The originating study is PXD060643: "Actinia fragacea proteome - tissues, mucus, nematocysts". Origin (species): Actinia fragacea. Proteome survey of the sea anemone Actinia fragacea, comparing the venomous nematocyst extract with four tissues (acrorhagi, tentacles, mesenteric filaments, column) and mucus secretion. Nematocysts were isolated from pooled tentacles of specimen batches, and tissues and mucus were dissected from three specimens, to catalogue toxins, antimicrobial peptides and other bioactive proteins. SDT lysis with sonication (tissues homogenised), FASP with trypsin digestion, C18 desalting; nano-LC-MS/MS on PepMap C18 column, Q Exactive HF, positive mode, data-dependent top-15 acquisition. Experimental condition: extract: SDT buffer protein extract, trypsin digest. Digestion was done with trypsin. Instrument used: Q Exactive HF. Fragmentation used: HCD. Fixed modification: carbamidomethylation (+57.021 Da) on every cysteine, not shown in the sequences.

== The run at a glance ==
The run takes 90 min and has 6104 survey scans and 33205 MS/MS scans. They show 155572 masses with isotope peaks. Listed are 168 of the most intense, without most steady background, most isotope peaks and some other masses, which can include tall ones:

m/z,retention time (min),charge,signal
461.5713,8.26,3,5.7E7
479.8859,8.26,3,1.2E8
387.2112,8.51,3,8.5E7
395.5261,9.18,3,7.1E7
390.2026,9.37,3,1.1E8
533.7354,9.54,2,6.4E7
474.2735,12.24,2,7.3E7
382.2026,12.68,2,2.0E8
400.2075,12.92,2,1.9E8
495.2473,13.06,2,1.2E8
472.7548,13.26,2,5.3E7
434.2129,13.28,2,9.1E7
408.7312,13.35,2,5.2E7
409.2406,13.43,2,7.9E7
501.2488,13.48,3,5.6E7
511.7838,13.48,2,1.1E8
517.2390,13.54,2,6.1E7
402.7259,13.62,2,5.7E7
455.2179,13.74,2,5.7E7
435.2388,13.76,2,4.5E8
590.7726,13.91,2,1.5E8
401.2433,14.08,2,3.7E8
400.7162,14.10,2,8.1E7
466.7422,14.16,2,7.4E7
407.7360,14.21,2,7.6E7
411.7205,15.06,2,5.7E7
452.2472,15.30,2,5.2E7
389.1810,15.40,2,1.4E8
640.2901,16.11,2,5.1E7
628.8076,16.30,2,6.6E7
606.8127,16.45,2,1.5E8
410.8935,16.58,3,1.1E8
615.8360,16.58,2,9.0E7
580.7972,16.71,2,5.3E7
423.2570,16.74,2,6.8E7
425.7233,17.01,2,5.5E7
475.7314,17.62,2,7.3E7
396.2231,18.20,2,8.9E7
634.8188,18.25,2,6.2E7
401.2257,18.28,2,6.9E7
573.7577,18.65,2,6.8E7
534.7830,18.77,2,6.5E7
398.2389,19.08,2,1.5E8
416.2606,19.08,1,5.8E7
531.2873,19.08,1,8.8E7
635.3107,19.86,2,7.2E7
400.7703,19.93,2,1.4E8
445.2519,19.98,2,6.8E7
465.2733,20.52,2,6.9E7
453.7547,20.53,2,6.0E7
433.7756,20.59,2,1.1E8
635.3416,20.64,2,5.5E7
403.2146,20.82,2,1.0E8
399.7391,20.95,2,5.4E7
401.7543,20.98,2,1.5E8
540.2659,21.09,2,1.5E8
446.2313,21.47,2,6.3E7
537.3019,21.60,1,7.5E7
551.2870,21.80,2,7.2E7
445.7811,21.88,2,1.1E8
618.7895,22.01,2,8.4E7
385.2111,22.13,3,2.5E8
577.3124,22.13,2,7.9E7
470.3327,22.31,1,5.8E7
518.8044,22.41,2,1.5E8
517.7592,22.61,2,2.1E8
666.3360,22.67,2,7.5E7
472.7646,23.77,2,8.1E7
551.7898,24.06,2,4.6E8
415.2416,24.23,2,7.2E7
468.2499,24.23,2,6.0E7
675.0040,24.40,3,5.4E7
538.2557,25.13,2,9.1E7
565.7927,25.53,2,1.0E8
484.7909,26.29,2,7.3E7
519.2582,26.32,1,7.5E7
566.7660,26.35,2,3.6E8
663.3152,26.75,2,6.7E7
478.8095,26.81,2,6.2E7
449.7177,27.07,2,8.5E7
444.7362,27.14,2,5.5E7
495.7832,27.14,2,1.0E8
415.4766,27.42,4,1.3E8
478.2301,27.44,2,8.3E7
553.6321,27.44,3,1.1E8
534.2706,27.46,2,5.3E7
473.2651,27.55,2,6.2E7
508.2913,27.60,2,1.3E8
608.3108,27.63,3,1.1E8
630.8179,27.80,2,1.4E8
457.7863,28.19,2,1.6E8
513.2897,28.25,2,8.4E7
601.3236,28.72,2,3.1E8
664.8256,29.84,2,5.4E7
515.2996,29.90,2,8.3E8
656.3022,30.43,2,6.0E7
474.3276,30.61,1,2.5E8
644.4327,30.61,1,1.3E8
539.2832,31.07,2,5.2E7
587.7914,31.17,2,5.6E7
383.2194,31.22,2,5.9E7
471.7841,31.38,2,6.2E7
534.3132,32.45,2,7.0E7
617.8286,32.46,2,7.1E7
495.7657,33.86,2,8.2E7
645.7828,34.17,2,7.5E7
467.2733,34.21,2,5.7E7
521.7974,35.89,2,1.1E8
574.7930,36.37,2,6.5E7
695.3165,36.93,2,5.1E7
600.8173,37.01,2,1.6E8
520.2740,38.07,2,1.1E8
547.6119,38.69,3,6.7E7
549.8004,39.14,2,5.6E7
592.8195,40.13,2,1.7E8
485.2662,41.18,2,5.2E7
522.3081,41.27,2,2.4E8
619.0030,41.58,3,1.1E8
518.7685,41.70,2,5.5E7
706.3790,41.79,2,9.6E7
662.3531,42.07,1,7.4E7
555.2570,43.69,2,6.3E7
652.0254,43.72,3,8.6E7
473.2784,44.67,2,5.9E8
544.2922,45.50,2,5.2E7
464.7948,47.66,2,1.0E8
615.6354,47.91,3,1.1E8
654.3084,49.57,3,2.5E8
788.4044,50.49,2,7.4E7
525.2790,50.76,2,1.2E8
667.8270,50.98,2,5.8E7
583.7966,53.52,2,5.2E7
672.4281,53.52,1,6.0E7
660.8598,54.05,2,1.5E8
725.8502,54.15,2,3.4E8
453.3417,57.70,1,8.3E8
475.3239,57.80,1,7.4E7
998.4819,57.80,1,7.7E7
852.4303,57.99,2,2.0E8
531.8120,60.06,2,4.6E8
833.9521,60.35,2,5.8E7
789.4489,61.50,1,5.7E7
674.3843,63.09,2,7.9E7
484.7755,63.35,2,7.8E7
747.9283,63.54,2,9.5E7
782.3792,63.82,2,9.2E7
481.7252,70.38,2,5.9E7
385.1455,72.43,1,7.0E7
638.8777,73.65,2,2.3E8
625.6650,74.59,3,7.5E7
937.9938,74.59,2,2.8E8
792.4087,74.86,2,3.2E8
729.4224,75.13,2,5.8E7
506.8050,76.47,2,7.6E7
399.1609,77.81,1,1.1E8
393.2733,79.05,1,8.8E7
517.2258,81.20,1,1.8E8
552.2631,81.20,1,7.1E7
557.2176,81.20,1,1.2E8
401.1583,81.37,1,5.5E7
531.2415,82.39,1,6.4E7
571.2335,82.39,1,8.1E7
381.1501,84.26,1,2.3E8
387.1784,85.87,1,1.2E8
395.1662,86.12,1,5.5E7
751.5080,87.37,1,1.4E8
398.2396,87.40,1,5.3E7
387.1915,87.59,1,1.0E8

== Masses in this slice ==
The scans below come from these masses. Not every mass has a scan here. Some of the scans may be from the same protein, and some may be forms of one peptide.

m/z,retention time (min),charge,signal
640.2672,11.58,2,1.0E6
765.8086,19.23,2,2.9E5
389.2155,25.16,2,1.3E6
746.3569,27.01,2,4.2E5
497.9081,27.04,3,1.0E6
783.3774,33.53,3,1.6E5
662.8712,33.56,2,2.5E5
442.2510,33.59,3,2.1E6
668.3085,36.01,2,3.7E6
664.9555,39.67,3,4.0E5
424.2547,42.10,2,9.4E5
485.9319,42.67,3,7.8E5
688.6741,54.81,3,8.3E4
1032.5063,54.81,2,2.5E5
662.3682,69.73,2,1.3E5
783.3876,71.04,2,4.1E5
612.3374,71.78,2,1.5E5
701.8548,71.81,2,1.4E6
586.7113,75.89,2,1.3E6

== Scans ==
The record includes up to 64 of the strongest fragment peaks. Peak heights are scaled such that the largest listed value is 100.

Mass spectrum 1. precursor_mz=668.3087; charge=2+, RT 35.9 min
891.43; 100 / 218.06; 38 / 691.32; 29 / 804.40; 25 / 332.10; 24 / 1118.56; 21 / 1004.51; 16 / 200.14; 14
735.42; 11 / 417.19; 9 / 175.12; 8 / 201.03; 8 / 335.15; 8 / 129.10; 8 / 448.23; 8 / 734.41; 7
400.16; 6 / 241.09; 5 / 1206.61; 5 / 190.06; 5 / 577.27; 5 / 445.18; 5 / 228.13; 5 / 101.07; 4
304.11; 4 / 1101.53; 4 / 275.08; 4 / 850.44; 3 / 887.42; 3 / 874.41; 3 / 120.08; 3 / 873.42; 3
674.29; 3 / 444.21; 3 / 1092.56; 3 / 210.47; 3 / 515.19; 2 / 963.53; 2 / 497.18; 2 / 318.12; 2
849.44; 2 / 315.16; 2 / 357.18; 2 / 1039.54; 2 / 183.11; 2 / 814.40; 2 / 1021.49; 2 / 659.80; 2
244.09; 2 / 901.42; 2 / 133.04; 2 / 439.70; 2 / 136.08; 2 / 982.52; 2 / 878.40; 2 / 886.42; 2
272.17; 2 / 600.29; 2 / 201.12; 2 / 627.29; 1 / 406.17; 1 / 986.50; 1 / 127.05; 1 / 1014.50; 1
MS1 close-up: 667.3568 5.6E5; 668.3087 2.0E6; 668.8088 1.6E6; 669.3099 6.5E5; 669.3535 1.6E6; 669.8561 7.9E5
Sequence: GCNISINEICR
Posterior probability: 99%
Other candidates: none in contention
Protein: Coronin (LOC116293970, A0A6P8HXL0, Actinia tenebrosa)
Explained peaks:
891.43; 100 "y7" / 218.06; 38 "b2" / 691.32; 29 "y5" / 804.40; 25 "y6" / 332.10; 24 "b3" / 1118.56; 21 "y9" / 1004.51; 16 "y8" / 200.14; 14 "int(NI-CO)"
735.42; 11 "?" / 417.19; 9 "a4" / 175.12; 8 "y1" / 201.03; 8 "?" / 335.15; 8 "y2" / 129.10; 8 "?" / 448.23; 8 "y3" / 734.41; 7 "?"
400.16; 6 "?" / 241.09; 5 "?" / 1206.61; 5 "?" / 190.06; 5 "a2" / 577.27; 5 "y4" / 445.18; 5 "b4" / 228.13; 5 "int(NI)" / 101.07; 4 "?"
304.11; 4 "a3" / 1101.53; 4 "y9-NH3" / 275.08; 4 "int(CN)" / 850.44; 3 "?" / 887.42; 3 "?" / 874.41; 3 "y7-NH3" / 120.08; 3 "?" / 873.42; 3 "y7-H2O"
674.29; 3 "y5-NH3" / 444.21; 3 "int(SINE)" / 1092.56; 3 "?" / 210.47; 3 "?" / 515.19; 2 "b5-NH3" / 963.53; 2 "?" / 497.18; 2 "?" / 318.12; 2 "y2-NH3"
849.44; 2 "?" / 315.16; 2 "int(NIS)" / 357.18; 2 "int(INE)" / 1039.54; 2 "?" / 183.11; 2 "int(IS-H2O)" / 814.40; 2 "?" / 1021.49; 2 "?" / 659.80; 2 "?"
244.09; 2 "int(NE)" / 901.42; 2 "?" / 133.04; 2 "imm. C(cam)" / 439.70; 2 "?" / 136.08; 2 "?" / 982.52; 2 "?" / 878.40; 2 "?" / 886.42; 2 "?"
272.17; 2 "?" / 600.29; 2 "?" / 201.12; 2 "int(IS)" / 627.29; 1 "b6-H2O" / 406.17; 1 "?" / 986.50; 1 "y8-H2O" / 127.05; 1 "?" / 1014.50; 1 "?"

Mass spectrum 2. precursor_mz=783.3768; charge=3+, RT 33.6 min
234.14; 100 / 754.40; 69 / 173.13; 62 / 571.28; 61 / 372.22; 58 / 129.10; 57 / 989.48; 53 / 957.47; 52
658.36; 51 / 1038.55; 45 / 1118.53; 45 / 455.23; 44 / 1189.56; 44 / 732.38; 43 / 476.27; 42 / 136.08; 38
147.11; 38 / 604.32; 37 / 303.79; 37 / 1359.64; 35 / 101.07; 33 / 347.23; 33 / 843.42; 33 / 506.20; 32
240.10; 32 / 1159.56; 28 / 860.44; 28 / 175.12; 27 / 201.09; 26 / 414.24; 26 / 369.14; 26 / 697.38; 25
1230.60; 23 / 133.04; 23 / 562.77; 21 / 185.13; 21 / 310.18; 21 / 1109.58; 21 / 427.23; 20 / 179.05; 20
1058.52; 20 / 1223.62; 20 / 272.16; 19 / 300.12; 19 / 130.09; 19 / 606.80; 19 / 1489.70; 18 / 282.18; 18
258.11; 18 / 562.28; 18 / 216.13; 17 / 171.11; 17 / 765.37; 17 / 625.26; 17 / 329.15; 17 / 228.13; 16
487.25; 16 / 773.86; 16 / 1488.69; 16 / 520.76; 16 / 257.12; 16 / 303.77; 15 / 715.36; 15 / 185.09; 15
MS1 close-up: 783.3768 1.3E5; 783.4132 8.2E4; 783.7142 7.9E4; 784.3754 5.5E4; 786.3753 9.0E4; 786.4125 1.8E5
Sequence: SLGRPFPSDTTAEEQQQEISK
Posterior probability: 90%
Other candidates: none in contention
Protein: non-specific serine/threonine protein kinase (LOC116295783, A0A6P8I447, Actinia tenebrosa)
Explained peaks:
234.14; 100 "y2" / 754.40; 69 "?" / 173.13; 62 "a2" / 571.28; 61 "b11-H2O 2+" / 372.22; 58 "?" / 129.10; 57 "y1-H2O" / 989.48; 53 "y8" / 957.47; 52 "b9"
658.36; 51 "b6" / 1038.55; 45 "?" / 1118.53; 45 "y9" / 455.23; 44 "?" / 1189.56; 44 "y10" / 732.38; 43 "y6" / 476.27; 42 "y4" / 136.08; 38 "?"
147.11; 38 "y1" / 604.32; 37 "y5" / 303.79; 37 "?" / 1359.64; 35 "b13" / 101.07; 33 "imm. Q" / 347.23; 33 "y3" / 843.42; 33 "y7-NH3" / 506.20; 32 "?"
240.10; 32 "int(EQ-H2O)" / 1159.56; 28 "b11" / 860.44; 28 "y7" / 175.12; 27 "?" / 201.09; 26 "int(AE)" / 414.24; 26 "b4" / 369.14; 26 "?" / 697.38; 25 "?"
1230.60; 23 "b12" / 133.04; 23 "?" / 562.77; 21 "?" / 185.13; 21 "?" / 310.18; 21 "?" / 1109.58; 21 "?" / 427.23; 20 "?" / 179.05; 20 "?"
1058.52; 20 "b10" / 1223.62; 20 "?" / 272.16; 19 "?" / 300.12; 19 "int(PSD)" / 130.09; 19 "y1-NH3" / 606.80; 19 "b12-H2O 2+" / 1489.70; 18 "b14 iso1" / 282.18; 18 "?"
258.11; 18 "int(EQ)" / 562.28; 18 "?" / 216.13; 17 "y2-H2O" / 171.11; 17 "int(LG)" / 765.37; 17 "?" / 625.26; 17 "?" / 329.15; 17 "?" / 228.13; 16 "?"
487.25; 16 "?" / 773.86; 16 "?" / 1488.69; 16 "b14" / 520.76; 16 "b10-H2O 2+" / 257.12; 16 "int(QQ)" / 303.77; 15 "?" / 715.36; 15 "y6-NH3" / 185.09; 15 "int(PS)"

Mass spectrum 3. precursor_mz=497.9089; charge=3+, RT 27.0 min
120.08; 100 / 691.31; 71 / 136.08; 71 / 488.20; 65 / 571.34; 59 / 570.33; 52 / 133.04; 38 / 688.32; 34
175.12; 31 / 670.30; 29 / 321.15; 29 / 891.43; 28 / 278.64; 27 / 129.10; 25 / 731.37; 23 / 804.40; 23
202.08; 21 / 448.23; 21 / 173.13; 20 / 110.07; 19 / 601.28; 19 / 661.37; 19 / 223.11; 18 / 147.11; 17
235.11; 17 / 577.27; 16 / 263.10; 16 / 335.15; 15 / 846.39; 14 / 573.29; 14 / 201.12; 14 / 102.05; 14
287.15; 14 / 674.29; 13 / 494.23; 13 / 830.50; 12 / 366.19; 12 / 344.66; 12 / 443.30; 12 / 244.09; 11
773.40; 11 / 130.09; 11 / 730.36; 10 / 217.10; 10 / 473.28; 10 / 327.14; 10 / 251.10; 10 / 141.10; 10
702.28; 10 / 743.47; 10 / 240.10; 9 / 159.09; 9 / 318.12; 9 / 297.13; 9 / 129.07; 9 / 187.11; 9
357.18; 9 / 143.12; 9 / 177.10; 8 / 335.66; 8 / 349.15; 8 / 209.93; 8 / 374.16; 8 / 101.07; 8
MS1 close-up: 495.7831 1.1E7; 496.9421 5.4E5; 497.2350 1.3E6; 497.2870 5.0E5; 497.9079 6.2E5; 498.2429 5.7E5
Compared with scan 1, the neutral mass is about 156.10 Da heavier. The peaks in common include scan 1's y1, y2, y3, y4, y5, y6 and y7. Shifted by that mass: scan 1's b2 to 374.16 (b3 here), b3 to 488.20 (b4 here), b4 to 601.28 (b5 here).
Sequence: RGCNISINEICR
Posterior probability: 99%
Other candidates: none in contention
Protein: Coronin (LOC116293970, A0A6P8HXL0, Actinia tenebrosa)
Explained peaks:
120.08; 100 "?" / 691.31; 71 "y5" / 136.08; 71 "?" / 488.20; 65 "b4" / 571.34; 59 "?" / 570.33; 52 "?" / 133.04; 38 "imm. C(cam)" / 688.32; 34 "b6"
175.12; 31 "y1" / 670.30; 29 "b6-H2O" / 321.15; 29 "?" / 891.43; 28 "y7" / 278.64; 27 "?" / 129.10; 25 "?" / 731.37; 23 "?" / 804.40; 23 "y6"
202.08; 21 "?" / 448.23; 21 "y3" / 173.13; 20 "?" / 110.07; 19 "?" / 601.28; 19 "b5" / 661.37; 19 "?" / 223.11; 18 "?" / 147.11; 17 "?"
235.11; 17 "?" / 577.27; 16 "y4" / 263.10; 16 "?" / 335.15; 15 "y2" / 846.39; 14 "?" / 573.29; 14 "a5" / 201.12; 14 "?" / 102.05; 14 "imm. E"
287.15; 14 "?" / 674.29; 13 "y5-NH3" / 494.23; 13 "?" / 830.50; 12 "?" / 366.19; 12 "?" / 344.66; 12 "b6 2+" / 443.30; 12 "?" / 244.09; 11 "?"
773.40; 11 "?" / 130.09; 11 "?" / 730.36; 10 "?" / 217.10; 10 "?" / 473.28; 10 "?" / 327.14; 10 "?" / 251.10; 10 "?" / 141.10; 10 "?"
702.28; 10 "?" / 743.47; 10 "?" / 240.10; 9 "?" / 159.09; 9 "?" / 318.12; 9 "y2-NH3" / 297.13; 9 "?" / 129.07; 9 "?" / 187.11; 9 "?"
357.18; 9 "int(INE)" / 143.12; 9 "?" / 177.10; 8 "?" / 335.66; 8 "b6-H2O 2+" / 349.15; 8 "?" / 209.93; 8 "?" / 374.16; 8 "b3" / 101.07; 8 "?"

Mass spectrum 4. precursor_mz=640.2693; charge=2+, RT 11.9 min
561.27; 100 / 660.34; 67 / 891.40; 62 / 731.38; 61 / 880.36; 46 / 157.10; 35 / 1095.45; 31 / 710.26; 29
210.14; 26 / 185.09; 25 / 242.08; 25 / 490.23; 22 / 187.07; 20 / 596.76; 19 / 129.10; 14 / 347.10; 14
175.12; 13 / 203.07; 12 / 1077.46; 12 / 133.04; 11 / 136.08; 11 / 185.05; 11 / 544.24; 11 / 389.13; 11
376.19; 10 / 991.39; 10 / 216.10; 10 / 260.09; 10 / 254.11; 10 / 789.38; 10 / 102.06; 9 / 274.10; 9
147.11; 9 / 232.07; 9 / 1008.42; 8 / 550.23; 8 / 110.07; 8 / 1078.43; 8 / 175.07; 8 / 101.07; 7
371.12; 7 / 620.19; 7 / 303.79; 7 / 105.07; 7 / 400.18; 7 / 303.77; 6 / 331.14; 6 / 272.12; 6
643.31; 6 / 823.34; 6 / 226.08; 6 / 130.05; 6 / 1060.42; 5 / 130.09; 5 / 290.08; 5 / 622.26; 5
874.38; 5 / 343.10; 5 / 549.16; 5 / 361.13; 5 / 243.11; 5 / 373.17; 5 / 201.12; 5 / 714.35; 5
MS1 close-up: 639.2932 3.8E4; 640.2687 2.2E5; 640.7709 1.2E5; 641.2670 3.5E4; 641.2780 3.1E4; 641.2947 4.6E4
Sequence: SPSQGLCCNEK
Posterior probability: 99%
Other candidates: none in contention
Protein: ADAM10 endopeptidase (LOC116308772, A0A6P8J5X0, Actinia tenebrosa)
Explained peaks:
561.27; 100 "?" / 660.34; 67 "?" / 891.40; 62 "?" / 731.38; 61 "?" / 880.36; 46 "y7" / 157.10; 35 "a2" / 1095.45; 31 "y9" / 710.26; 29 "y5"
210.14; 26 "?" / 185.09; 25 "b2" / 242.08; 25 "?" / 490.23; 22 "?" / 187.07; 20 "?" / 596.76; 19 "y10 2+" / 129.10; 14 "y1-H2O" / 347.10; 14 "?"
175.12; 13 "?" / 203.07; 12 "?" / 1077.46; 12 "?" / 133.04; 11 "imm. C(cam)" / 136.08; 11 "?" / 185.05; 11 "?" / 544.24; 11 "?" / 389.13; 11 "?"
376.19; 10 "?" / 991.39; 10 "y8-NH3" / 216.10; 10 "?" / 260.09; 10 "?" / 254.11; 10 "b3-H2O" / 789.38; 10 "?" / 102.06; 9 "imm. E" / 274.10; 9 "?"
147.11; 9 "y1" / 232.07; 9 "?" / 1008.42; 8 "y8" / 550.23; 8 "y4" / 110.07; 8 "?" / 1078.43; 8 "y9-NH3" / 175.07; 8 "?" / 101.07; 7 "imm. Q"
371.12; 7 "?" / 620.19; 7 "?" / 303.79; 7 "?" / 105.07; 7 "?" / 400.18; 7 "b4" / 303.77; 6 "?" / 331.14; 6 "int(GLC)" / 272.12; 6 "b3"
643.31; 6 "?" / 823.34; 6 "y6" / 226.08; 6 "?" / 130.05; 6 "?" / 1060.42; 5 "?" / 130.09; 5 "y1-NH3" / 290.08; 5 "?" / 622.26; 5 "?"
874.38; 5 "?" / 343.10; 5 "?" / 549.16; 5 "?" / 361.13; 5 "?" / 243.11; 5 "?" / 373.17; 5 "y3-NH3" / 201.12; 5 "?" / 714.35; 5 "?"

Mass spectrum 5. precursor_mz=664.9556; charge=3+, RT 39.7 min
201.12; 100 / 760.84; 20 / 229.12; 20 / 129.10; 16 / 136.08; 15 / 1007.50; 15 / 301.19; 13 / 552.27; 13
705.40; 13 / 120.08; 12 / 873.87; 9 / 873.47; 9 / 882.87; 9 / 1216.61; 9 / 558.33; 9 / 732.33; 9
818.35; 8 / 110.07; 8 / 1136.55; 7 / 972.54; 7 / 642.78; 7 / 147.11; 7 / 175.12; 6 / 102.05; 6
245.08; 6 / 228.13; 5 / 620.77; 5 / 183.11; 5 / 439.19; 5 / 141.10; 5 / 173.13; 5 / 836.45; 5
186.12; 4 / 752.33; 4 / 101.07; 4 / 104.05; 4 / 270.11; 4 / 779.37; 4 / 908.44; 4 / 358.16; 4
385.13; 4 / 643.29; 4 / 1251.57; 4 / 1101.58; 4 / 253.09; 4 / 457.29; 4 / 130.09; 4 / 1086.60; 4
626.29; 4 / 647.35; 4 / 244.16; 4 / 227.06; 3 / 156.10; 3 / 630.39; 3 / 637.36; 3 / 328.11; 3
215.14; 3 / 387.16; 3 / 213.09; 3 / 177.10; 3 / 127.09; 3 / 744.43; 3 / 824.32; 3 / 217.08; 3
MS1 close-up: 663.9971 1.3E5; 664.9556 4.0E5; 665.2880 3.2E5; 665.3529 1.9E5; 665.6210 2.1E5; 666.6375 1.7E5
Sequence: DIEDGPDDEGNMFTRPGK
Posterior probability: 99%
Other candidates: none in contention
Protein: Cytochrome c1, heme protein, mitochondrial (LOC116293115, A0A6P8HN16, Actinia tenebrosa)
Explained peaks:
201.12; 100 "a2" / 760.84; 20 "y14 2+" / 229.12; 20 "b2" / 129.10; 16 "y1-H2O" / 136.08; 15 "?" / 1007.50; 15 "y9" / 301.19; 13 "y3" / 552.27; 13 "?"
705.40; 13 "y6" / 120.08; 12 "imm. F" / 873.87; 9 "y16-H2O 2+" / 873.47; 9 "?" / 882.87; 9 "y16 2+" / 1216.61; 9 "?" / 558.33; 9 "y5" / 732.33; 9 "y13 2+"
818.35; 8 "y15 2+" / 110.07; 8 "?" / 1136.55; 7 "y10" / 972.54; 7 "?" / 642.78; 7 "?" / 147.11; 7 "y1" / 175.12; 6 "?" / 102.05; 6 "imm. E"
245.08; 6 "int(ED)" / 228.13; 5 "?" / 620.77; 5 "?" / 183.11; 5 "?" / 439.19; 5 "?" / 141.10; 5 "?" / 173.13; 5 "?" / 836.45; 5 "y7"
186.12; 4 "y2-H2O" / 752.33; 4 "y14-NH3 2+" / 101.07; 4 "?" / 104.05; 4 "imm. M" / 270.11; 4 "int(DGP)" / 779.37; 4 "?" / 908.44; 4 "?" / 358.16; 4 "b3"
385.13; 4 "int(DGPD)" / 643.29; 4 "?" / 1251.57; 4 "y11" / 1101.58; 4 "?" / 253.09; 4 "?" / 457.29; 4 "y4" / 130.09; 4 "y1-NH3" / 1086.60; 4 "?"
626.29; 4 "y11 2+" / 647.35; 4 "?" / 244.16; 4 "?" / 227.06; 3 "int(ED-H2O)" / 156.10; 3 "?" / 630.39; 3 "?" / 637.36; 3 "?" / 328.11; 3 "int(PDD)"
215.14; 3 "?" / 387.16; 3 "?" / 213.09; 3 "int(PD)" / 177.10; 3 "?" / 127.09; 3 "?" / 744.43; 3 "?" / 824.32; 3 "?" / 217.08; 3 "int(ED-CO)"

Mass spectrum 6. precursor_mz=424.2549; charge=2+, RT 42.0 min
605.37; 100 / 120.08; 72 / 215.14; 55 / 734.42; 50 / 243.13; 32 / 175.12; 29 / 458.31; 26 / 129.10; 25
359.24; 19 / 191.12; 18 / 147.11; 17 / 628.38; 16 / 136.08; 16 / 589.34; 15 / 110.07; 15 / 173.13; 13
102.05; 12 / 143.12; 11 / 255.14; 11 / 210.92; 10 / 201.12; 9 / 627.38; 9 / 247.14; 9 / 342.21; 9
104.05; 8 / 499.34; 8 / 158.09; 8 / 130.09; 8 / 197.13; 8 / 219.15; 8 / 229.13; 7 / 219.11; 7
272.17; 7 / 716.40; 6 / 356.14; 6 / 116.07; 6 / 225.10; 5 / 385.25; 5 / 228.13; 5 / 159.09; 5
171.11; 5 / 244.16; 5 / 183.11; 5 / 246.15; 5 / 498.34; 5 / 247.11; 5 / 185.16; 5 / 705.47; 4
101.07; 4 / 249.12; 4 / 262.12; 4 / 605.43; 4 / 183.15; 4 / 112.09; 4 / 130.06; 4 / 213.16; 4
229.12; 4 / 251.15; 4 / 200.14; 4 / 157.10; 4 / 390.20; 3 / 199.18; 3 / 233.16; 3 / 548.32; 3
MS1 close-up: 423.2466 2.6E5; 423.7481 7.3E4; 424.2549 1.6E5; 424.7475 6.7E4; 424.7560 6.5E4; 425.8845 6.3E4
Sequence: IEFVIAR
Posterior probability: 99%
Other candidates: none in contention
Protein: ADAM10 endopeptidase (LOC116308772, A0A6P8J5X0, Actinia tenebrosa)
Explained peaks:
605.37; 100 "y5" / 120.08; 72 "imm. F" / 215.14; 55 "a2" / 734.42; 50 "y6" / 243.13; 32 "b2" / 175.12; 29 "y1" / 458.31; 26 "y4" / 129.10; 25 "?"
359.24; 19 "y3" / 191.12; 18 "?" / 147.11; 17 "?" / 628.38; 16 "?" / 136.08; 16 "?" / 589.34; 15 "?" / 110.07; 15 "?" / 173.13; 13 "?"
102.05; 12 "imm. E" / 143.12; 11 "?" / 255.14; 11 "?" / 210.92; 10 "?" / 201.12; 9 "?" / 627.38; 9 "?" / 247.14; 9 "int(FV)" / 342.21; 9 "y3-NH3"
104.05; 8 "?" / 499.34; 8 "?" / 158.09; 8 "y1-NH3" / 130.09; 8 "?" / 197.13; 8 "?" / 219.15; 8 "int(FV-CO)" / 229.13; 7 "y2-NH3" / 219.11; 7 "?"
272.17; 7 "?" / 716.40; 6 "y6-H2O" / 356.14; 6 "?" / 116.07; 6 "?" / 225.10; 5 "?" / 385.25; 5 "?" / 228.13; 5 "?" / 159.09; 5 "?"
171.11; 5 "?" / 244.16; 5 "?" / 183.11; 5 "?" / 246.15; 5 "y2" / 498.34; 5 "?" / 247.11; 5 "?" / 185.16; 5 "int(VI-CO)" / 705.47; 4 "?"
101.07; 4 "?" / 249.12; 4 "?" / 262.12; 4 "?" / 605.43; 4 "?" / 183.15; 4 "?" / 112.09; 4 "imm. R-NH3" / 130.06; 4 "?" / 213.16; 4 "int(VI)"
229.12; 4 "?" / 251.15; 4 "?" / 200.14; 4 "?" / 157.10; 4 "?" / 390.20; 3 "b3" / 199.18; 3 "?" / 233.16; 3 "?" / 548.32; 3 "?"

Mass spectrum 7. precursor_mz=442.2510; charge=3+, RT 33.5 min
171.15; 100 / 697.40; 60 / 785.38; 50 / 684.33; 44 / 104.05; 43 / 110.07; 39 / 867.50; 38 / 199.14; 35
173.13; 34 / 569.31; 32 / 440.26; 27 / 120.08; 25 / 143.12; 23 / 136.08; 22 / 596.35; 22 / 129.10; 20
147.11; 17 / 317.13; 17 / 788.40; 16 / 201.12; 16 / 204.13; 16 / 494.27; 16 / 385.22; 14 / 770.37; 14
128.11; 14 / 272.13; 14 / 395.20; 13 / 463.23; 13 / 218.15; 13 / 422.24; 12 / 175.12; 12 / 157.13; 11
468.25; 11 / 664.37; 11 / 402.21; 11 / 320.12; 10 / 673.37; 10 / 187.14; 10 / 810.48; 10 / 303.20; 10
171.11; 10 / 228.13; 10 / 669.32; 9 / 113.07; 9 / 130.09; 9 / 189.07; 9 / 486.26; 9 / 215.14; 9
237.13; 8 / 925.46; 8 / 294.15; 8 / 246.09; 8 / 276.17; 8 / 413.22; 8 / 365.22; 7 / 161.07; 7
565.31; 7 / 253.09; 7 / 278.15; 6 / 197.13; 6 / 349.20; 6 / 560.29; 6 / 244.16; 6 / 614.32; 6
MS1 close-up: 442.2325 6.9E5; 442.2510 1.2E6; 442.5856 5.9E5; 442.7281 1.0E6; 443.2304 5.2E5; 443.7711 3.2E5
Sequence: VVAGMGITGVHVGK
Posterior probability: 99%
Other candidates: none in contention
Protein: Cytochrome b-c1 complex subunit Rieske, mitochondrial (LOC116300614, A0A6P8IF78, Actinia tenebrosa)
Explained peaks:
171.15; 100 "a2" / 697.40; 60 "y7" / 785.38; 50 "?" / 684.33; 44 "?" / 104.05; 43 "imm. M" / 110.07; 39 "imm. H" / 867.50; 38 "y9" / 199.14; 35 "b2"
173.13; 34 "?" / 569.31; 32 "?" / 440.26; 27 "y4" / 120.08; 25 "?" / 143.12; 23 "?" / 136.08; 22 "?" / 596.35; 22 "y6" / 129.10; 20 "y1-H2O"
147.11; 17 "y1" / 317.13; 17 "int(AGMG)" / 788.40; 16 "?" / 201.12; 16 "?" / 204.13; 16 "y2" / 494.27; 16 "?" / 385.22; 14 "?" / 770.37; 14 "?"
128.11; 14 "?" / 272.13; 14 "?" / 395.20; 13 "int(TGVH)" / 463.23; 13 "?" / 218.15; 13 "?" / 422.24; 12 "?" / 175.12; 12 "?" / 157.13; 11 "?"
468.25; 11 "?" / 664.37; 11 "?" / 402.21; 11 "?" / 320.12; 10 "?" / 673.37; 10 "?" / 187.14; 10 "?" / 810.48; 10 "y8" / 303.20; 10 "y3"
171.11; 10 "?" / 228.13; 10 "int(VAG)" / 669.32; 9 "?" / 113.07; 9 "?" / 130.09; 9 "y1-NH3" / 189.07; 9 "?" / 486.26; 9 "?" / 215.14; 9 "?"
237.13; 8 "?" / 925.46; 8 "?" / 294.15; 8 "int(GVH)" / 246.09; 8 "int(GMG)" / 276.17; 8 "?" / 413.22; 8 "?" / 365.22; 7 "?" / 161.07; 7 "?"
565.31; 7 "?" / 253.09; 7 "?" / 278.15; 6 "?" / 197.13; 6 "?" / 349.20; 6 "y7 2+" / 560.29; 6 "?" / 244.16; 6 "?" / 614.32; 6 "?"

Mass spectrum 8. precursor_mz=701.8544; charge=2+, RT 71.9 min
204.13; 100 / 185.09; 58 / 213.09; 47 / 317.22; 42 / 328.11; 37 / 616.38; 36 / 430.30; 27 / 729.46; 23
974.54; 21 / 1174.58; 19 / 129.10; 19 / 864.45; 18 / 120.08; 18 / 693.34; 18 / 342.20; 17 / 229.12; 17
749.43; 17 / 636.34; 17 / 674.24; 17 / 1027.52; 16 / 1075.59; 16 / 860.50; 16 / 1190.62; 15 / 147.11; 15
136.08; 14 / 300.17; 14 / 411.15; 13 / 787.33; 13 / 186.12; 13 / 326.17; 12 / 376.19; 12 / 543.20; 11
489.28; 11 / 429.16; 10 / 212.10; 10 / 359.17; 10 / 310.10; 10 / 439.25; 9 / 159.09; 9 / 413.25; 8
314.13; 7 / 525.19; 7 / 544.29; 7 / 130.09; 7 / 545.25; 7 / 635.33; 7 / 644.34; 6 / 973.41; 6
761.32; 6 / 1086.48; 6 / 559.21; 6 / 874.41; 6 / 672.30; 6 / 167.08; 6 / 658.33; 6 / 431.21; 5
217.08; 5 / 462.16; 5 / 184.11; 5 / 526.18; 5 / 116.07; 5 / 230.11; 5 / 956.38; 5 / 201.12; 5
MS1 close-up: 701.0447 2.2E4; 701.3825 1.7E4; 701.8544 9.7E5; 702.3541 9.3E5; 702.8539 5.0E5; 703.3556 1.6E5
Sequence: DPDTNMIWLIGK
Posterior probability: 99%
Other candidates: none in contention
Protein: Coronin (LOC116293970, A0A6P8HXL0, Actinia tenebrosa)
Explained peaks:
204.13; 100 "y2" / 185.09; 58 "a2" / 213.09; 47 "b2" / 317.22; 42 "y3" / 328.11; 37 "b3" / 616.38; 36 "y5" / 430.30; 27 "y4" / 729.46; 23 "y6"
974.54; 21 "y8" / 1174.58; 19 "?" / 129.10; 19 "y1-H2O" / 864.45; 18 "?" / 120.08; 18 "?" / 693.34; 18 "prec-NH3 2+" / 342.20; 17 "?" / 229.12; 17 "?"
749.43; 17 "?" / 636.34; 17 "?" / 674.24; 17 "b6" / 1027.52; 16 "?" / 1075.59; 16 "y9" / 860.50; 16 "y7" / 1190.62; 15 "y10" / 147.11; 15 "y1"
136.08; 14 "?" / 300.17; 14 "int(IW)" / 411.15; 13 "b4-H2O" / 787.33; 13 "b7" / 186.12; 13 "y2-H2O" / 326.17; 12 "?" / 376.19; 12 "?" / 543.20; 11 "b5"
489.28; 11 "?" / 429.16; 10 "b4" / 212.10; 10 "?" / 359.17; 10 "int(NMI)" / 310.10; 10 "b3-H2O" / 439.25; 9 "?" / 159.09; 9 "imm. W" / 413.25; 8 "int(IWL)"
314.13; 7 "int(PDT)" / 525.19; 7 "b5-H2O" / 544.29; 7 "int(MIWL)" / 130.09; 7 "y1-NH3" / 545.25; 7 "int(NMIW)" / 635.33; 7 "y11-H2O 2+" / 644.34; 6 "y11 2+" / 973.41; 6 "b8"
761.32; 6 "?" / 1086.48; 6 "b9" / 559.21; 6 "int(PDTNM)" / 874.41; 6 "?" / 672.30; 6 "int(PDTNMI)" / 167.08; 6 "?" / 658.33; 6 "?" / 431.21; 5 "int(MIW)"
217.08; 5 "int(DT)" / 462.16; 5 "int(DTNM)" / 184.11; 5 "?" / 526.18; 5 "b5-NH3" / 116.07; 5 "?" / 230.11; 5 "?" / 956.38; 5 "b8-NH3" / 201.12; 5 "?"

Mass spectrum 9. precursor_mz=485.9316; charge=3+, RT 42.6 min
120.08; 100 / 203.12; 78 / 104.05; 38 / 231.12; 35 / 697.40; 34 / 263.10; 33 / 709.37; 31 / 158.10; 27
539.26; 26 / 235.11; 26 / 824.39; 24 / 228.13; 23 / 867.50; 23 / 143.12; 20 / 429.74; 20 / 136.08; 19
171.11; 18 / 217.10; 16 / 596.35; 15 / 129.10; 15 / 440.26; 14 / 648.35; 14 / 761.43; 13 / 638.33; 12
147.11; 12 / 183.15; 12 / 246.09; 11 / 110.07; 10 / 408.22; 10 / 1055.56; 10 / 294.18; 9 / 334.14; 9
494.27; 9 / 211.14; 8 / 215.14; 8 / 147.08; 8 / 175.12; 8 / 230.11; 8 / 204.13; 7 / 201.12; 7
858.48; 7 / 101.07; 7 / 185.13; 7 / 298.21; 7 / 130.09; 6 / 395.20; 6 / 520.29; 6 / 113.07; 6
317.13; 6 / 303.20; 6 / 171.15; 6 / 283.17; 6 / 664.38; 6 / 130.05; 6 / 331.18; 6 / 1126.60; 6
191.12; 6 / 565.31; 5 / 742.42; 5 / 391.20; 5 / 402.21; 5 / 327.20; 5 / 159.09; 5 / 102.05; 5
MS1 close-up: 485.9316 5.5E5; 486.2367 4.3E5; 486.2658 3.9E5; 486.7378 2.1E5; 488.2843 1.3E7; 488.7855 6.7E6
Against scan 7, this peptide measures about 131.04 Da heavier. Shared peaks include that scan's y1, y2, y3, y4, y6, y7 and y9.
Sequence: MVVAGMGITGVHVGK
Posterior probability: 99%
Other candidates: none in contention
Protein: Cytochrome b-c1 complex subunit Rieske, mitochondrial (LOC116300614, A0A6P8IF78, Actinia tenebrosa)
Explained peaks:
120.08; 100 "?" / 203.12; 78 "a2" / 104.05; 38 "imm. M" / 231.12; 35 "b2" / 697.40; 34 "y7" / 263.10; 33 "?" / 709.37; 31 "?" / 158.10; 27 "?"
539.26; 26 "?" / 235.11; 26 "?" / 824.39; 24 "?" / 228.13; 23 "int(VAG)" / 867.50; 23 "y9" / 143.12; 20 "?" / 429.74; 20 "?" / 136.08; 19 "?"
171.11; 18 "?" / 217.10; 16 "?" / 596.35; 15 "y6" / 129.10; 15 "y1-H2O" / 440.26; 14 "y4" / 648.35; 14 "?" / 761.43; 13 "?" / 638.33; 12 "?"
147.11; 12 "y1" / 183.15; 12 "?" / 246.09; 11 "int(GMG)" / 110.07; 10 "imm. H" / 408.22; 10 "?" / 1055.56; 10 "y11" / 294.18; 9 "?" / 334.14; 9 "?"
494.27; 9 "?" / 211.14; 8 "?" / 215.14; 8 "?" / 147.08; 8 "?" / 175.12; 8 "?" / 230.11; 8 "?" / 204.13; 7 "y2" / 201.12; 7 "?"
858.48; 7 "?" / 101.07; 7 "?" / 185.13; 7 "?" / 298.21; 7 "?" / 130.09; 6 "y1-NH3" / 395.20; 6 "int(TGVH)" / 520.29; 6 "?" / 113.07; 6 "?"
317.13; 6 "int(AGMG)" / 303.20; 6 "y3" / 171.15; 6 "?" / 283.17; 6 "?" / 664.38; 6 "?" / 130.05; 6 "?" / 331.18; 6 "?" / 1126.60; 6 "y12"
191.12; 6 "?" / 565.31; 5 "?" / 742.42; 5 "?" / 391.20; 5 "?" / 402.21; 5 "?" / 327.20; 5 "int(VVAG)" / 159.09; 5 "?" / 102.05; 5 "?"

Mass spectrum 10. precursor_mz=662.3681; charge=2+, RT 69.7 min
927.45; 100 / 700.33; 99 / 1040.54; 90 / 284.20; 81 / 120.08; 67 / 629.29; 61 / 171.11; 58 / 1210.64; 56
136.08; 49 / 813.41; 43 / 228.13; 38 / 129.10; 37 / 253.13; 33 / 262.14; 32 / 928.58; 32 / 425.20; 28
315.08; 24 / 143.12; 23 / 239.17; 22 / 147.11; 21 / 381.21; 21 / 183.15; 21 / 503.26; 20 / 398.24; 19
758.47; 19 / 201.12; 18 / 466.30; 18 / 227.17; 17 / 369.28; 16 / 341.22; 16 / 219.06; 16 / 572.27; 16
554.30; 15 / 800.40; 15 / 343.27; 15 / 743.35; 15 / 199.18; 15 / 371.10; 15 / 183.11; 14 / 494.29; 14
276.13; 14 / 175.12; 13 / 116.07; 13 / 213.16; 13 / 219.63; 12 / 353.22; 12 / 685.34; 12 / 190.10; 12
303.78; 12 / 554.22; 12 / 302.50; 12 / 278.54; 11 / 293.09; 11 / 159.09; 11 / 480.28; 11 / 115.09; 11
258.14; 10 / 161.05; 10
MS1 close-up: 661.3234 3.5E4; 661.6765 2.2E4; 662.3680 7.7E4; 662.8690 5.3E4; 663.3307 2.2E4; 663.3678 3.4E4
Sequence: IGILNIAGFYDK
Posterior probability: 99%
Other candidates: none in contention
Protein: Probable cytokinin riboside 5'-monophosphate phosphoribohydrolase LOGL1 (LOC116298881, A0A6P8I429, Actinia tenebrosa)
Explained peaks:
927.45; 100 "y8" / 700.33; 99 "y6" / 1040.54; 90 "y9" / 284.20; 81 "b3" / 120.08; 67 "imm. F" / 629.29; 61 "y5" / 171.11; 58 "b2" / 1210.64; 56 "y11"
136.08; 49 "imm. Y" / 813.41; 43 "y7" / 228.13; 38 "int(LN)" / 129.10; 37 "y1-H2O" / 253.13; 33 "?" / 262.14; 32 "y2" / 928.58; 32 "?" / 425.20; 28 "y3"
315.08; 24 "?" / 143.12; 23 "a2" / 239.17; 22 "?" / 147.11; 21 "y1" / 381.21; 21 "?" / 183.15; 21 "?" / 503.26; 20 "?" / 398.24; 19 "int(GILN)"
758.47; 19 "?" / 201.12; 18 "?" / 466.30; 18 "?" / 227.17; 17 "int(IL)" / 369.28; 16 "?" / 341.22; 16 "int(ILN)" / 219.06; 16 "?" / 572.27; 16 "y4"
554.30; 15 "?" / 800.40; 15 "?" / 343.27; 15 "?" / 743.35; 15 "?" / 199.18; 15 "int(IL-CO)" / 371.10; 15 "?" / 183.11; 14 "?" / 494.29; 14 "b5-NH3"
276.13; 14 "int(AGF)" / 175.12; 13 "?" / 116.07; 13 "?" / 213.16; 13 "?" / 219.63; 12 "?" / 353.22; 12 "?" / 685.34; 12 "?" / 190.10; 12 "?"
303.78; 12 "?" / 554.22; 12 "?" / 302.50; 12 "?" / 278.54; 11 "?" / 293.09; 11 "?" / 159.09; 11 "?" / 480.28; 11 "?" / 115.09; 11 "?"
258.14; 10 "?" / 161.05; 10 "?"

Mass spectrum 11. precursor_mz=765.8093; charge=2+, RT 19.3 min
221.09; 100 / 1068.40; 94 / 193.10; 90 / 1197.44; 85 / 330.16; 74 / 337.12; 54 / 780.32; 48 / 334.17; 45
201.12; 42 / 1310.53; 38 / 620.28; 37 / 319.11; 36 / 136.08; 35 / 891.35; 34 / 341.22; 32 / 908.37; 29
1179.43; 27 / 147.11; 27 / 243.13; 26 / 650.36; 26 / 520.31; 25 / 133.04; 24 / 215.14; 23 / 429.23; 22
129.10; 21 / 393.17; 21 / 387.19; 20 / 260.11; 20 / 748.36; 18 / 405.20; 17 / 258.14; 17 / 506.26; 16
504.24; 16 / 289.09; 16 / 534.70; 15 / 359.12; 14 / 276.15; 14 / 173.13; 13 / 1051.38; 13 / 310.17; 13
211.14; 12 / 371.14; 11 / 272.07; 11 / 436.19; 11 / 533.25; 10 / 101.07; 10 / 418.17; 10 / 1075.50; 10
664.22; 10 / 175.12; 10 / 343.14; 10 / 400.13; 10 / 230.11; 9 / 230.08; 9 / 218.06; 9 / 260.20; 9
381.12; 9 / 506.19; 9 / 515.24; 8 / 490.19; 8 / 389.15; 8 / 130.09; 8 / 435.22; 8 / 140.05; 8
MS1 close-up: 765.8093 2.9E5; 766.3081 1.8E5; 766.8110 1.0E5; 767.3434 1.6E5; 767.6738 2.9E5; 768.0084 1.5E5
Sequence: GYLECQCSQEEK
Posterior probability: 99%
Other candidates: none in contention
Protein: ADAM10 endopeptidase (LOC116308772, A0A6P8J5X0, Actinia tenebrosa)
Explained peaks:
221.09; 100 "b2" / 1068.40; 94 "y8" / 193.10; 90 "a2" / 1197.44; 85 "y9" / 330.16; 74 "?" / 337.12; 54 "?" / 780.32; 48 "y6" / 334.17; 45 "b3"
201.12; 42 "?" / 1310.53; 38 "y10" / 620.28; 37 "y5" / 319.11; 36 "?" / 136.08; 35 "imm. Y" / 891.35; 34 "y7-NH3" / 341.22; 32 "?" / 908.37; 29 "y7"
1179.43; 27 "y9-H2O" / 147.11; 27 "y1" / 243.13; 26 "int(LE)" / 650.36; 26 "?" / 520.31; 25 "?" / 133.04; 24 "imm. C(cam)" / 215.14; 23 "int(LE-CO)" / 429.23; 22 "?"
129.10; 21 "y1-H2O" / 393.17; 21 "?" / 387.19; 20 "y3-H2O" / 260.11; 20 "?" / 748.36; 18 "?" / 405.20; 17 "y3" / 258.14; 17 "y2-H2O" / 506.26; 16 "?"
504.24; 16 "?" / 289.09; 16 "int(CQ)" / 534.70; 15 "y8 2+" / 359.12; 14 "?" / 276.15; 14 "y2" / 173.13; 13 "?" / 1051.38; 13 "y8-NH3" / 310.17; 13 "?"
211.14; 12 "?" / 371.14; 11 "?" / 272.07; 11 "?" / 436.19; 11 "?" / 533.25; 10 "y4" / 101.07; 10 "imm. Q" / 418.17; 10 "?" / 1075.50; 10 "?"
664.22; 10 "?" / 175.12; 10 "?" / 343.14; 10 "?" / 400.13; 10 "?" / 230.11; 9 "?" / 230.08; 9 "?" / 218.06; 9 "?" / 260.20; 9 "?"
381.12; 9 "?" / 506.19; 9 "?" / 515.24; 8 "y4-H2O" / 490.19; 8 "?" / 389.15; 8 "?" / 130.09; 8 "y1-NH3" / 435.22; 8 "?" / 140.05; 8 "?"

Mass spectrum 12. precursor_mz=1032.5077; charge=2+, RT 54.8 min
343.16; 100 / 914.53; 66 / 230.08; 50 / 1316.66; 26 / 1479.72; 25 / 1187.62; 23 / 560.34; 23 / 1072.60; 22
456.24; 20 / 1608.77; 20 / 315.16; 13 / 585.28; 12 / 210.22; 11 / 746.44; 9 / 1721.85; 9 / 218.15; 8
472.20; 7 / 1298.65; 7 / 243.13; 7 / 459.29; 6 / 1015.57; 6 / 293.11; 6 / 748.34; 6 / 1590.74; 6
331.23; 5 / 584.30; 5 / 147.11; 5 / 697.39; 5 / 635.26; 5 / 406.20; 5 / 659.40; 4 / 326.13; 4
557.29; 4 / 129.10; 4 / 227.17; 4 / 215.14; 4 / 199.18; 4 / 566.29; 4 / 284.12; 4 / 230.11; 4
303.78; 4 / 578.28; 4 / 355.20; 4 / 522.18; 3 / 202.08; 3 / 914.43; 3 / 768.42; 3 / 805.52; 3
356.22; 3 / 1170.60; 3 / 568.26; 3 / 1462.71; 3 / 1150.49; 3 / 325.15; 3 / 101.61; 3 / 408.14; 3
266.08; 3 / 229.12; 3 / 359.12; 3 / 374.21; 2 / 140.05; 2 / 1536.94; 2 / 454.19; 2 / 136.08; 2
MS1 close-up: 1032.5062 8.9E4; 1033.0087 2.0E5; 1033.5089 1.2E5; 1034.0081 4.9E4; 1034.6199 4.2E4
Sequence: NDIIEYEDGTPASVTQLAK
Posterior probability: 99%
Other candidates: none in contention
Protein: Cytochrome c1, heme protein, mitochondrial (LOC116293115, A0A6P8HN16, Actinia tenebrosa)
Explained peaks:
343.16; 100 "b3" / 914.53; 66 "y9" / 230.08; 50 "b2" / 1316.66; 26 "y13" / 1479.72; 25 "y14" / 1187.62; 23 "y12" / 560.34; 23 "y5" / 1072.60; 22 "y11"
456.24; 20 "b4" / 1608.77; 20 "y15" / 315.16; 13 "a3" / 585.28; 12 "b5" / 210.22; 11 "?" / 746.44; 9 "y7" / 1721.85; 9 "y16" / 218.15; 8 "y2"
472.20; 7 "?" / 1298.65; 7 "y13-H2O" / 243.13; 7 "int(IE)" / 459.29; 6 "y4" / 1015.57; 6 "y10" / 293.11; 6 "int(EY)" / 748.34; 6 "b6" / 1590.74; 6 "y15-H2O"
331.23; 5 "y3" / 584.30; 5 "int(PASVTQ)" / 147.11; 5 "y1" / 697.39; 5 "?" / 635.26; 5 "?" / 406.20; 5 "int(IEY)" / 659.40; 4 "y6" / 326.13; 4 "b3-NH3"
557.29; 4 "a5" / 129.10; 4 "y1-H2O" / 227.17; 4 "int(II)" / 215.14; 4 "int(IE-CO)" / 199.18; 4 "int(II-CO)" / 566.29; 4 "?" / 284.12; 4 "?" / 230.11; 4 "int(TQ)"
303.78; 4 "?" / 578.28; 4 "?" / 355.20; 4 "int(PASV)" / 522.18; 3 "?" / 202.08; 3 "a2" / 914.43; 3 "?" / 768.42; 3 "?" / 805.52; 3 "?"
356.22; 3 "int(IIE)" / 1170.60; 3 "y12-NH3" / 568.26; 3 "b5-NH3" / 1462.71; 3 "y14-NH3" / 1150.49; 3 "b10" / 325.15; 3 "b3-H2O" / 101.61; 3 "?" / 408.14; 3 "int(YED)"
266.08; 3 "?" / 229.12; 3 "int(DI)" / 359.12; 3 "?" / 374.21; 2 "?" / 140.05; 2 "?" / 1536.94; 2 "?" / 454.19; 2 "?" / 136.08; 2 "imm. Y"

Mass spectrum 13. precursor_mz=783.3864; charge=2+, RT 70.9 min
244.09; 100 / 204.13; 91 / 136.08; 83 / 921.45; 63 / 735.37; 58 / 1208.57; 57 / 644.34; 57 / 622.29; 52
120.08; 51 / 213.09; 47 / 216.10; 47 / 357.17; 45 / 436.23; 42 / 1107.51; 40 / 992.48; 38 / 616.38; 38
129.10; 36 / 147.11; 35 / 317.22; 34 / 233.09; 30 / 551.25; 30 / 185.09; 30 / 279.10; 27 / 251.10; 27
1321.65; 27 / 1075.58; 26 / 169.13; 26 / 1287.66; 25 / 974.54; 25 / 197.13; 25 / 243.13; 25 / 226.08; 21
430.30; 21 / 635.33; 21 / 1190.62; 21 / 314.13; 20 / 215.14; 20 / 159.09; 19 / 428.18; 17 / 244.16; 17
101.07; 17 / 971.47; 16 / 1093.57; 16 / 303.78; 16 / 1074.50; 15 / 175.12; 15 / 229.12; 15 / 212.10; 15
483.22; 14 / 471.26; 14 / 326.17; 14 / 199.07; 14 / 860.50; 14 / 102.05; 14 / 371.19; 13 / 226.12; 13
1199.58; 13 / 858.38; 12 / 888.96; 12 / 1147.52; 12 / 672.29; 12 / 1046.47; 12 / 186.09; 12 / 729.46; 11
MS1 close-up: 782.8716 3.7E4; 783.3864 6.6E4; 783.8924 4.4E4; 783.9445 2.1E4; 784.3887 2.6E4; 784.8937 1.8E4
Relative to scan 8, this peptide measures about 163.06 Da heavier. The peaks in common include that scan's y4, y5, y6, y7, y8, y9, y10 and y11 2+.
Sequence: YDPDTNMIWLIGK
Posterior probability: 99%
Other candidates: none in contention
Protein: Coronin (LOC116293970, A0A6P8HXL0, Actinia tenebrosa)
Explained peaks:
244.09; 100 "?" / 204.13; 91 "y2" / 136.08; 83 "imm. Y" / 921.45; 63 "?" / 735.37; 58 "?" / 1208.57; 57 "?" / 644.34; 57 "y11 2+" / 622.29; 52 "?"
120.08; 51 "?" / 213.09; 47 "?" / 216.10; 47 "?" / 357.17; 45 "?" / 436.23; 42 "?" / 1107.51; 40 "?" / 992.48; 38 "?" / 616.38; 38 "y5"
129.10; 36 "y1-H2O" / 147.11; 35 "y1" / 317.22; 34 "y3" / 233.09; 30 "?" / 551.25; 30 "?" / 185.09; 30 "?" / 279.10; 27 "b2" / 251.10; 27 "a2"
1321.65; 27 "?" / 1075.58; 26 "y9" / 169.13; 26 "?" / 1287.66; 25 "y11" / 974.54; 25 "y8" / 197.13; 25 "?" / 243.13; 25 "?" / 226.08; 21 "?"
430.30; 21 "y4" / 635.33; 21 "y11-H2O 2+" / 1190.62; 21 "y10" / 314.13; 20 "int(PDT)" / 215.14; 20 "?" / 159.09; 19 "imm. W" / 428.18; 17 "int(PDTN)" / 244.16; 17 "?"
101.07; 17 "?" / 971.47; 16 "?" / 1093.57; 16 "?" / 303.78; 16 "?" / 1074.50; 15 "?" / 175.12; 15 "?" / 229.12; 15 "?" / 212.10; 15 "?"
483.22; 14 "?" / 471.26; 14 "?" / 326.17; 14 "?" / 199.07; 14 "?" / 860.50; 14 "y7" / 102.05; 14 "?" / 371.19; 13 "?" / 226.12; 13 "?"
1199.58; 13 "?" / 858.38; 12 "?" / 888.96; 12 "?" / 1147.52; 12 "?" / 672.29; 12 "?" / 1046.47; 12 "?" / 186.09; 12 "?" / 729.46; 11 "y6"

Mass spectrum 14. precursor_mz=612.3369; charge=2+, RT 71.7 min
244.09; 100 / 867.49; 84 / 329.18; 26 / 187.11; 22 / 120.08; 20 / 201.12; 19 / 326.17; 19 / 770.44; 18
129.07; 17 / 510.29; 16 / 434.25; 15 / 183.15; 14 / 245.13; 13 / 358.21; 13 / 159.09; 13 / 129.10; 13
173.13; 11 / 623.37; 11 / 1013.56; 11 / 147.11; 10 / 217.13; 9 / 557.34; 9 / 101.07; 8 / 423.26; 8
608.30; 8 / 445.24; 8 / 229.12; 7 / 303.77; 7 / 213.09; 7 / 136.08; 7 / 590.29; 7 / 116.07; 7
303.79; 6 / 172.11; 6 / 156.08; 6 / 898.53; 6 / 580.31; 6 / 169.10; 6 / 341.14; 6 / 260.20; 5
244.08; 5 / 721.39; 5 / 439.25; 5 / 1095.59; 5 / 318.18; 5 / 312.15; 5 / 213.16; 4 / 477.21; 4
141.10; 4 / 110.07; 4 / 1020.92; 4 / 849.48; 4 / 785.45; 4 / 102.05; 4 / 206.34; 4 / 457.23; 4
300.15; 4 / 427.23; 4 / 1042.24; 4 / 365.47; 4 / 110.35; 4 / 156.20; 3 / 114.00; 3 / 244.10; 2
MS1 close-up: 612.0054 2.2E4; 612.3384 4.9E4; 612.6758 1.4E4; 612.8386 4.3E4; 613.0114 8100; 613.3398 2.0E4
Sequence: AGDLPFLSYLK
Posterior probability: 99%
Other candidates: none in contention
Protein: non-specific serine/threonine protein kinase (LOC116295783, A0A6P8I447, Actinia tenebrosa)
Explained peaks:
244.09; 100 "b3" / 867.49; 84 "y7" / 329.18; 26 "?" / 187.11; 22 "?" / 120.08; 20 "imm. F" / 201.12; 19 "int(LS)" / 326.17; 19 "int(DLP)" / 770.44; 18 "y6"
129.07; 17 "b2" / 510.29; 16 "y4" / 434.25; 15 "y7 2+" / 183.15; 14 "?" / 245.13; 13 "int(PF)" / 358.21; 13 "int(LPF)" / 159.09; 13 "?" / 129.10; 13 "y1-H2O"
173.13; 11 "int(LS-CO)" / 623.37; 11 "y5" / 1013.56; 11 "?" / 147.11; 10 "y1" / 217.13; 9 "int(PF-CO)" / 557.34; 9 "?" / 101.07; 8 "a2" / 423.26; 8 "y3"
608.30; 8 "int(PFLSY)" / 445.24; 8 "int(PFLS)" / 229.12; 7 "int(DL)" / 303.77; 7 "?" / 213.09; 7 "?" / 136.08; 7 "imm. Y" / 590.29; 7 "?" / 116.07; 7 "?"
303.79; 6 "?" / 172.11; 6 "?" / 156.08; 6 "?" / 898.53; 6 "?" / 580.31; 6 "?" / 169.10; 6 "?" / 341.14; 6 "?" / 260.20; 5 "y2"
244.08; 5 "?" / 721.39; 5 "int(PFLSYL)" / 439.25; 5 "?" / 1095.59; 5 "y9" / 318.18; 5 "?" / 312.15; 5 "?" / 213.16; 4 "?" / 477.21; 4 "?"
141.10; 4 "?" / 110.07; 4 "?" / 1020.92; 4 "?" / 849.48; 4 "y7-H2O" / 785.45; 4 "?" / 102.05; 4 "?" / 206.34; 4 "?" / 457.23; 4 "?"
300.15; 4 "?" / 427.23; 4 "?" / 1042.24; 4 "?" / 365.47; 4 "?" / 110.35; 4 "?" / 156.20; 3 "?" / 114.00; 3 "?" / 244.10; 2 "?"

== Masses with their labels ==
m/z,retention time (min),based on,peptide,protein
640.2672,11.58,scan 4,SPSQGLCCNEK,ADAM10 endopeptidase (A0A6P8J5X0)
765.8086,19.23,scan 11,GYLECQCSQEEK,ADAM10 endopeptidase (A0A6P8J5X0)
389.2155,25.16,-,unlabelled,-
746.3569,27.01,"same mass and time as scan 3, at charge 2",RGCNISINEICR,Coronin (A0A6P8HXL0)
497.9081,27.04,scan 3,RGCNISINEICR,Coronin (A0A6P8HXL0)
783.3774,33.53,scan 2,SLGRPFPSDTTAEEQQQEISK,non-specific serine/threonine protein kinase (A0A6P8I447)
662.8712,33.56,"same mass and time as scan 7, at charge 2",VVAGMGITGVHVGK,"Cytochrome b-c1 complex subunit Rieske, mitochondrial (A0A6P8IF78)"
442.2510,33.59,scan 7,VVAGMGITGVHVGK,"Cytochrome b-c1 complex subunit Rieske, mitochondrial (A0A6P8IF78)"
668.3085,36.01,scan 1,GCNISINEICR,Coronin (A0A6P8HXL0)
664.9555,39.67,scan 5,DIEDGPDDEGNMFTRPGK,"Cytochrome c1, heme protein, mitochondrial (A0A6P8HN16)"
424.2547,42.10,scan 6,IEFVIAR,ADAM10 endopeptidase (A0A6P8J5X0)
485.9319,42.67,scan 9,MVVAGMGITGVHVGK,"Cytochrome b-c1 complex subunit Rieske, mitochondrial (A0A6P8IF78)"
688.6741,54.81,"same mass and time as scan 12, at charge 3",NDIIEYEDGTPASVTQLAK,"Cytochrome c1, heme protein, mitochondrial (A0A6P8HN16)"
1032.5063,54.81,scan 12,NDIIEYEDGTPASVTQLAK,"Cytochrome c1, heme protein, mitochondrial (A0A6P8HN16)"
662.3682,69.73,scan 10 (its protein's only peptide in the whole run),IGILNIAGFYDK,Probable cytokinin riboside 5'-monophosphate phosphoribohydrolase LOGL1 (A0A6P8I429) (rests on one peptide)
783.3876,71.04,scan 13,YDPDTNMIWLIGK,Coronin (A0A6P8HXL0)
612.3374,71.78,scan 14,AGDLPFLSYLK,non-specific serine/threonine protein kinase (A0A6P8I447)
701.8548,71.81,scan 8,DPDTNMIWLIGK,Coronin (A0A6P8HXL0)
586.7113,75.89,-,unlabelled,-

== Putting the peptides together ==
- Scans 1, 3, 8 and 13: 4 peptides of Coronin (LOC116293970, A0A6P8HXL0, Actinia tenebrosa). These scans cover residues 270-282 and 320-331 of its 484 residues.
- Scans 2 and 14: 2 peptides of non-specific serine/threonine protein kinase (LOC116295783, A0A6P8I447, Actinia tenebrosa). These scans cover residues 685-705 and 965-975 of its 1818 residues.
- Scans 4, 6 and 11: 3 peptides of ADAM10 endopeptidase (LOC116308772, A0A6P8J5X0, Actinia tenebrosa). These scans cover residues 269-275, 503-513 and 578-589 of its 760 residues.
- Scans 5 and 12: 2 peptides of Cytochrome c1, heme protein, mitochondrial (LOC116293115, A0A6P8HN16, Actinia tenebrosa). These scans cover residues 134-151 and 231-249 of its 308 residues.
- Scans 7 and 9: 2 peptides of Cytochrome b-c1 complex subunit Rieske, mitochondrial (LOC116300614, A0A6P8IF78, Actinia tenebrosa). These scans cover residues 112-126 of its 269 residues.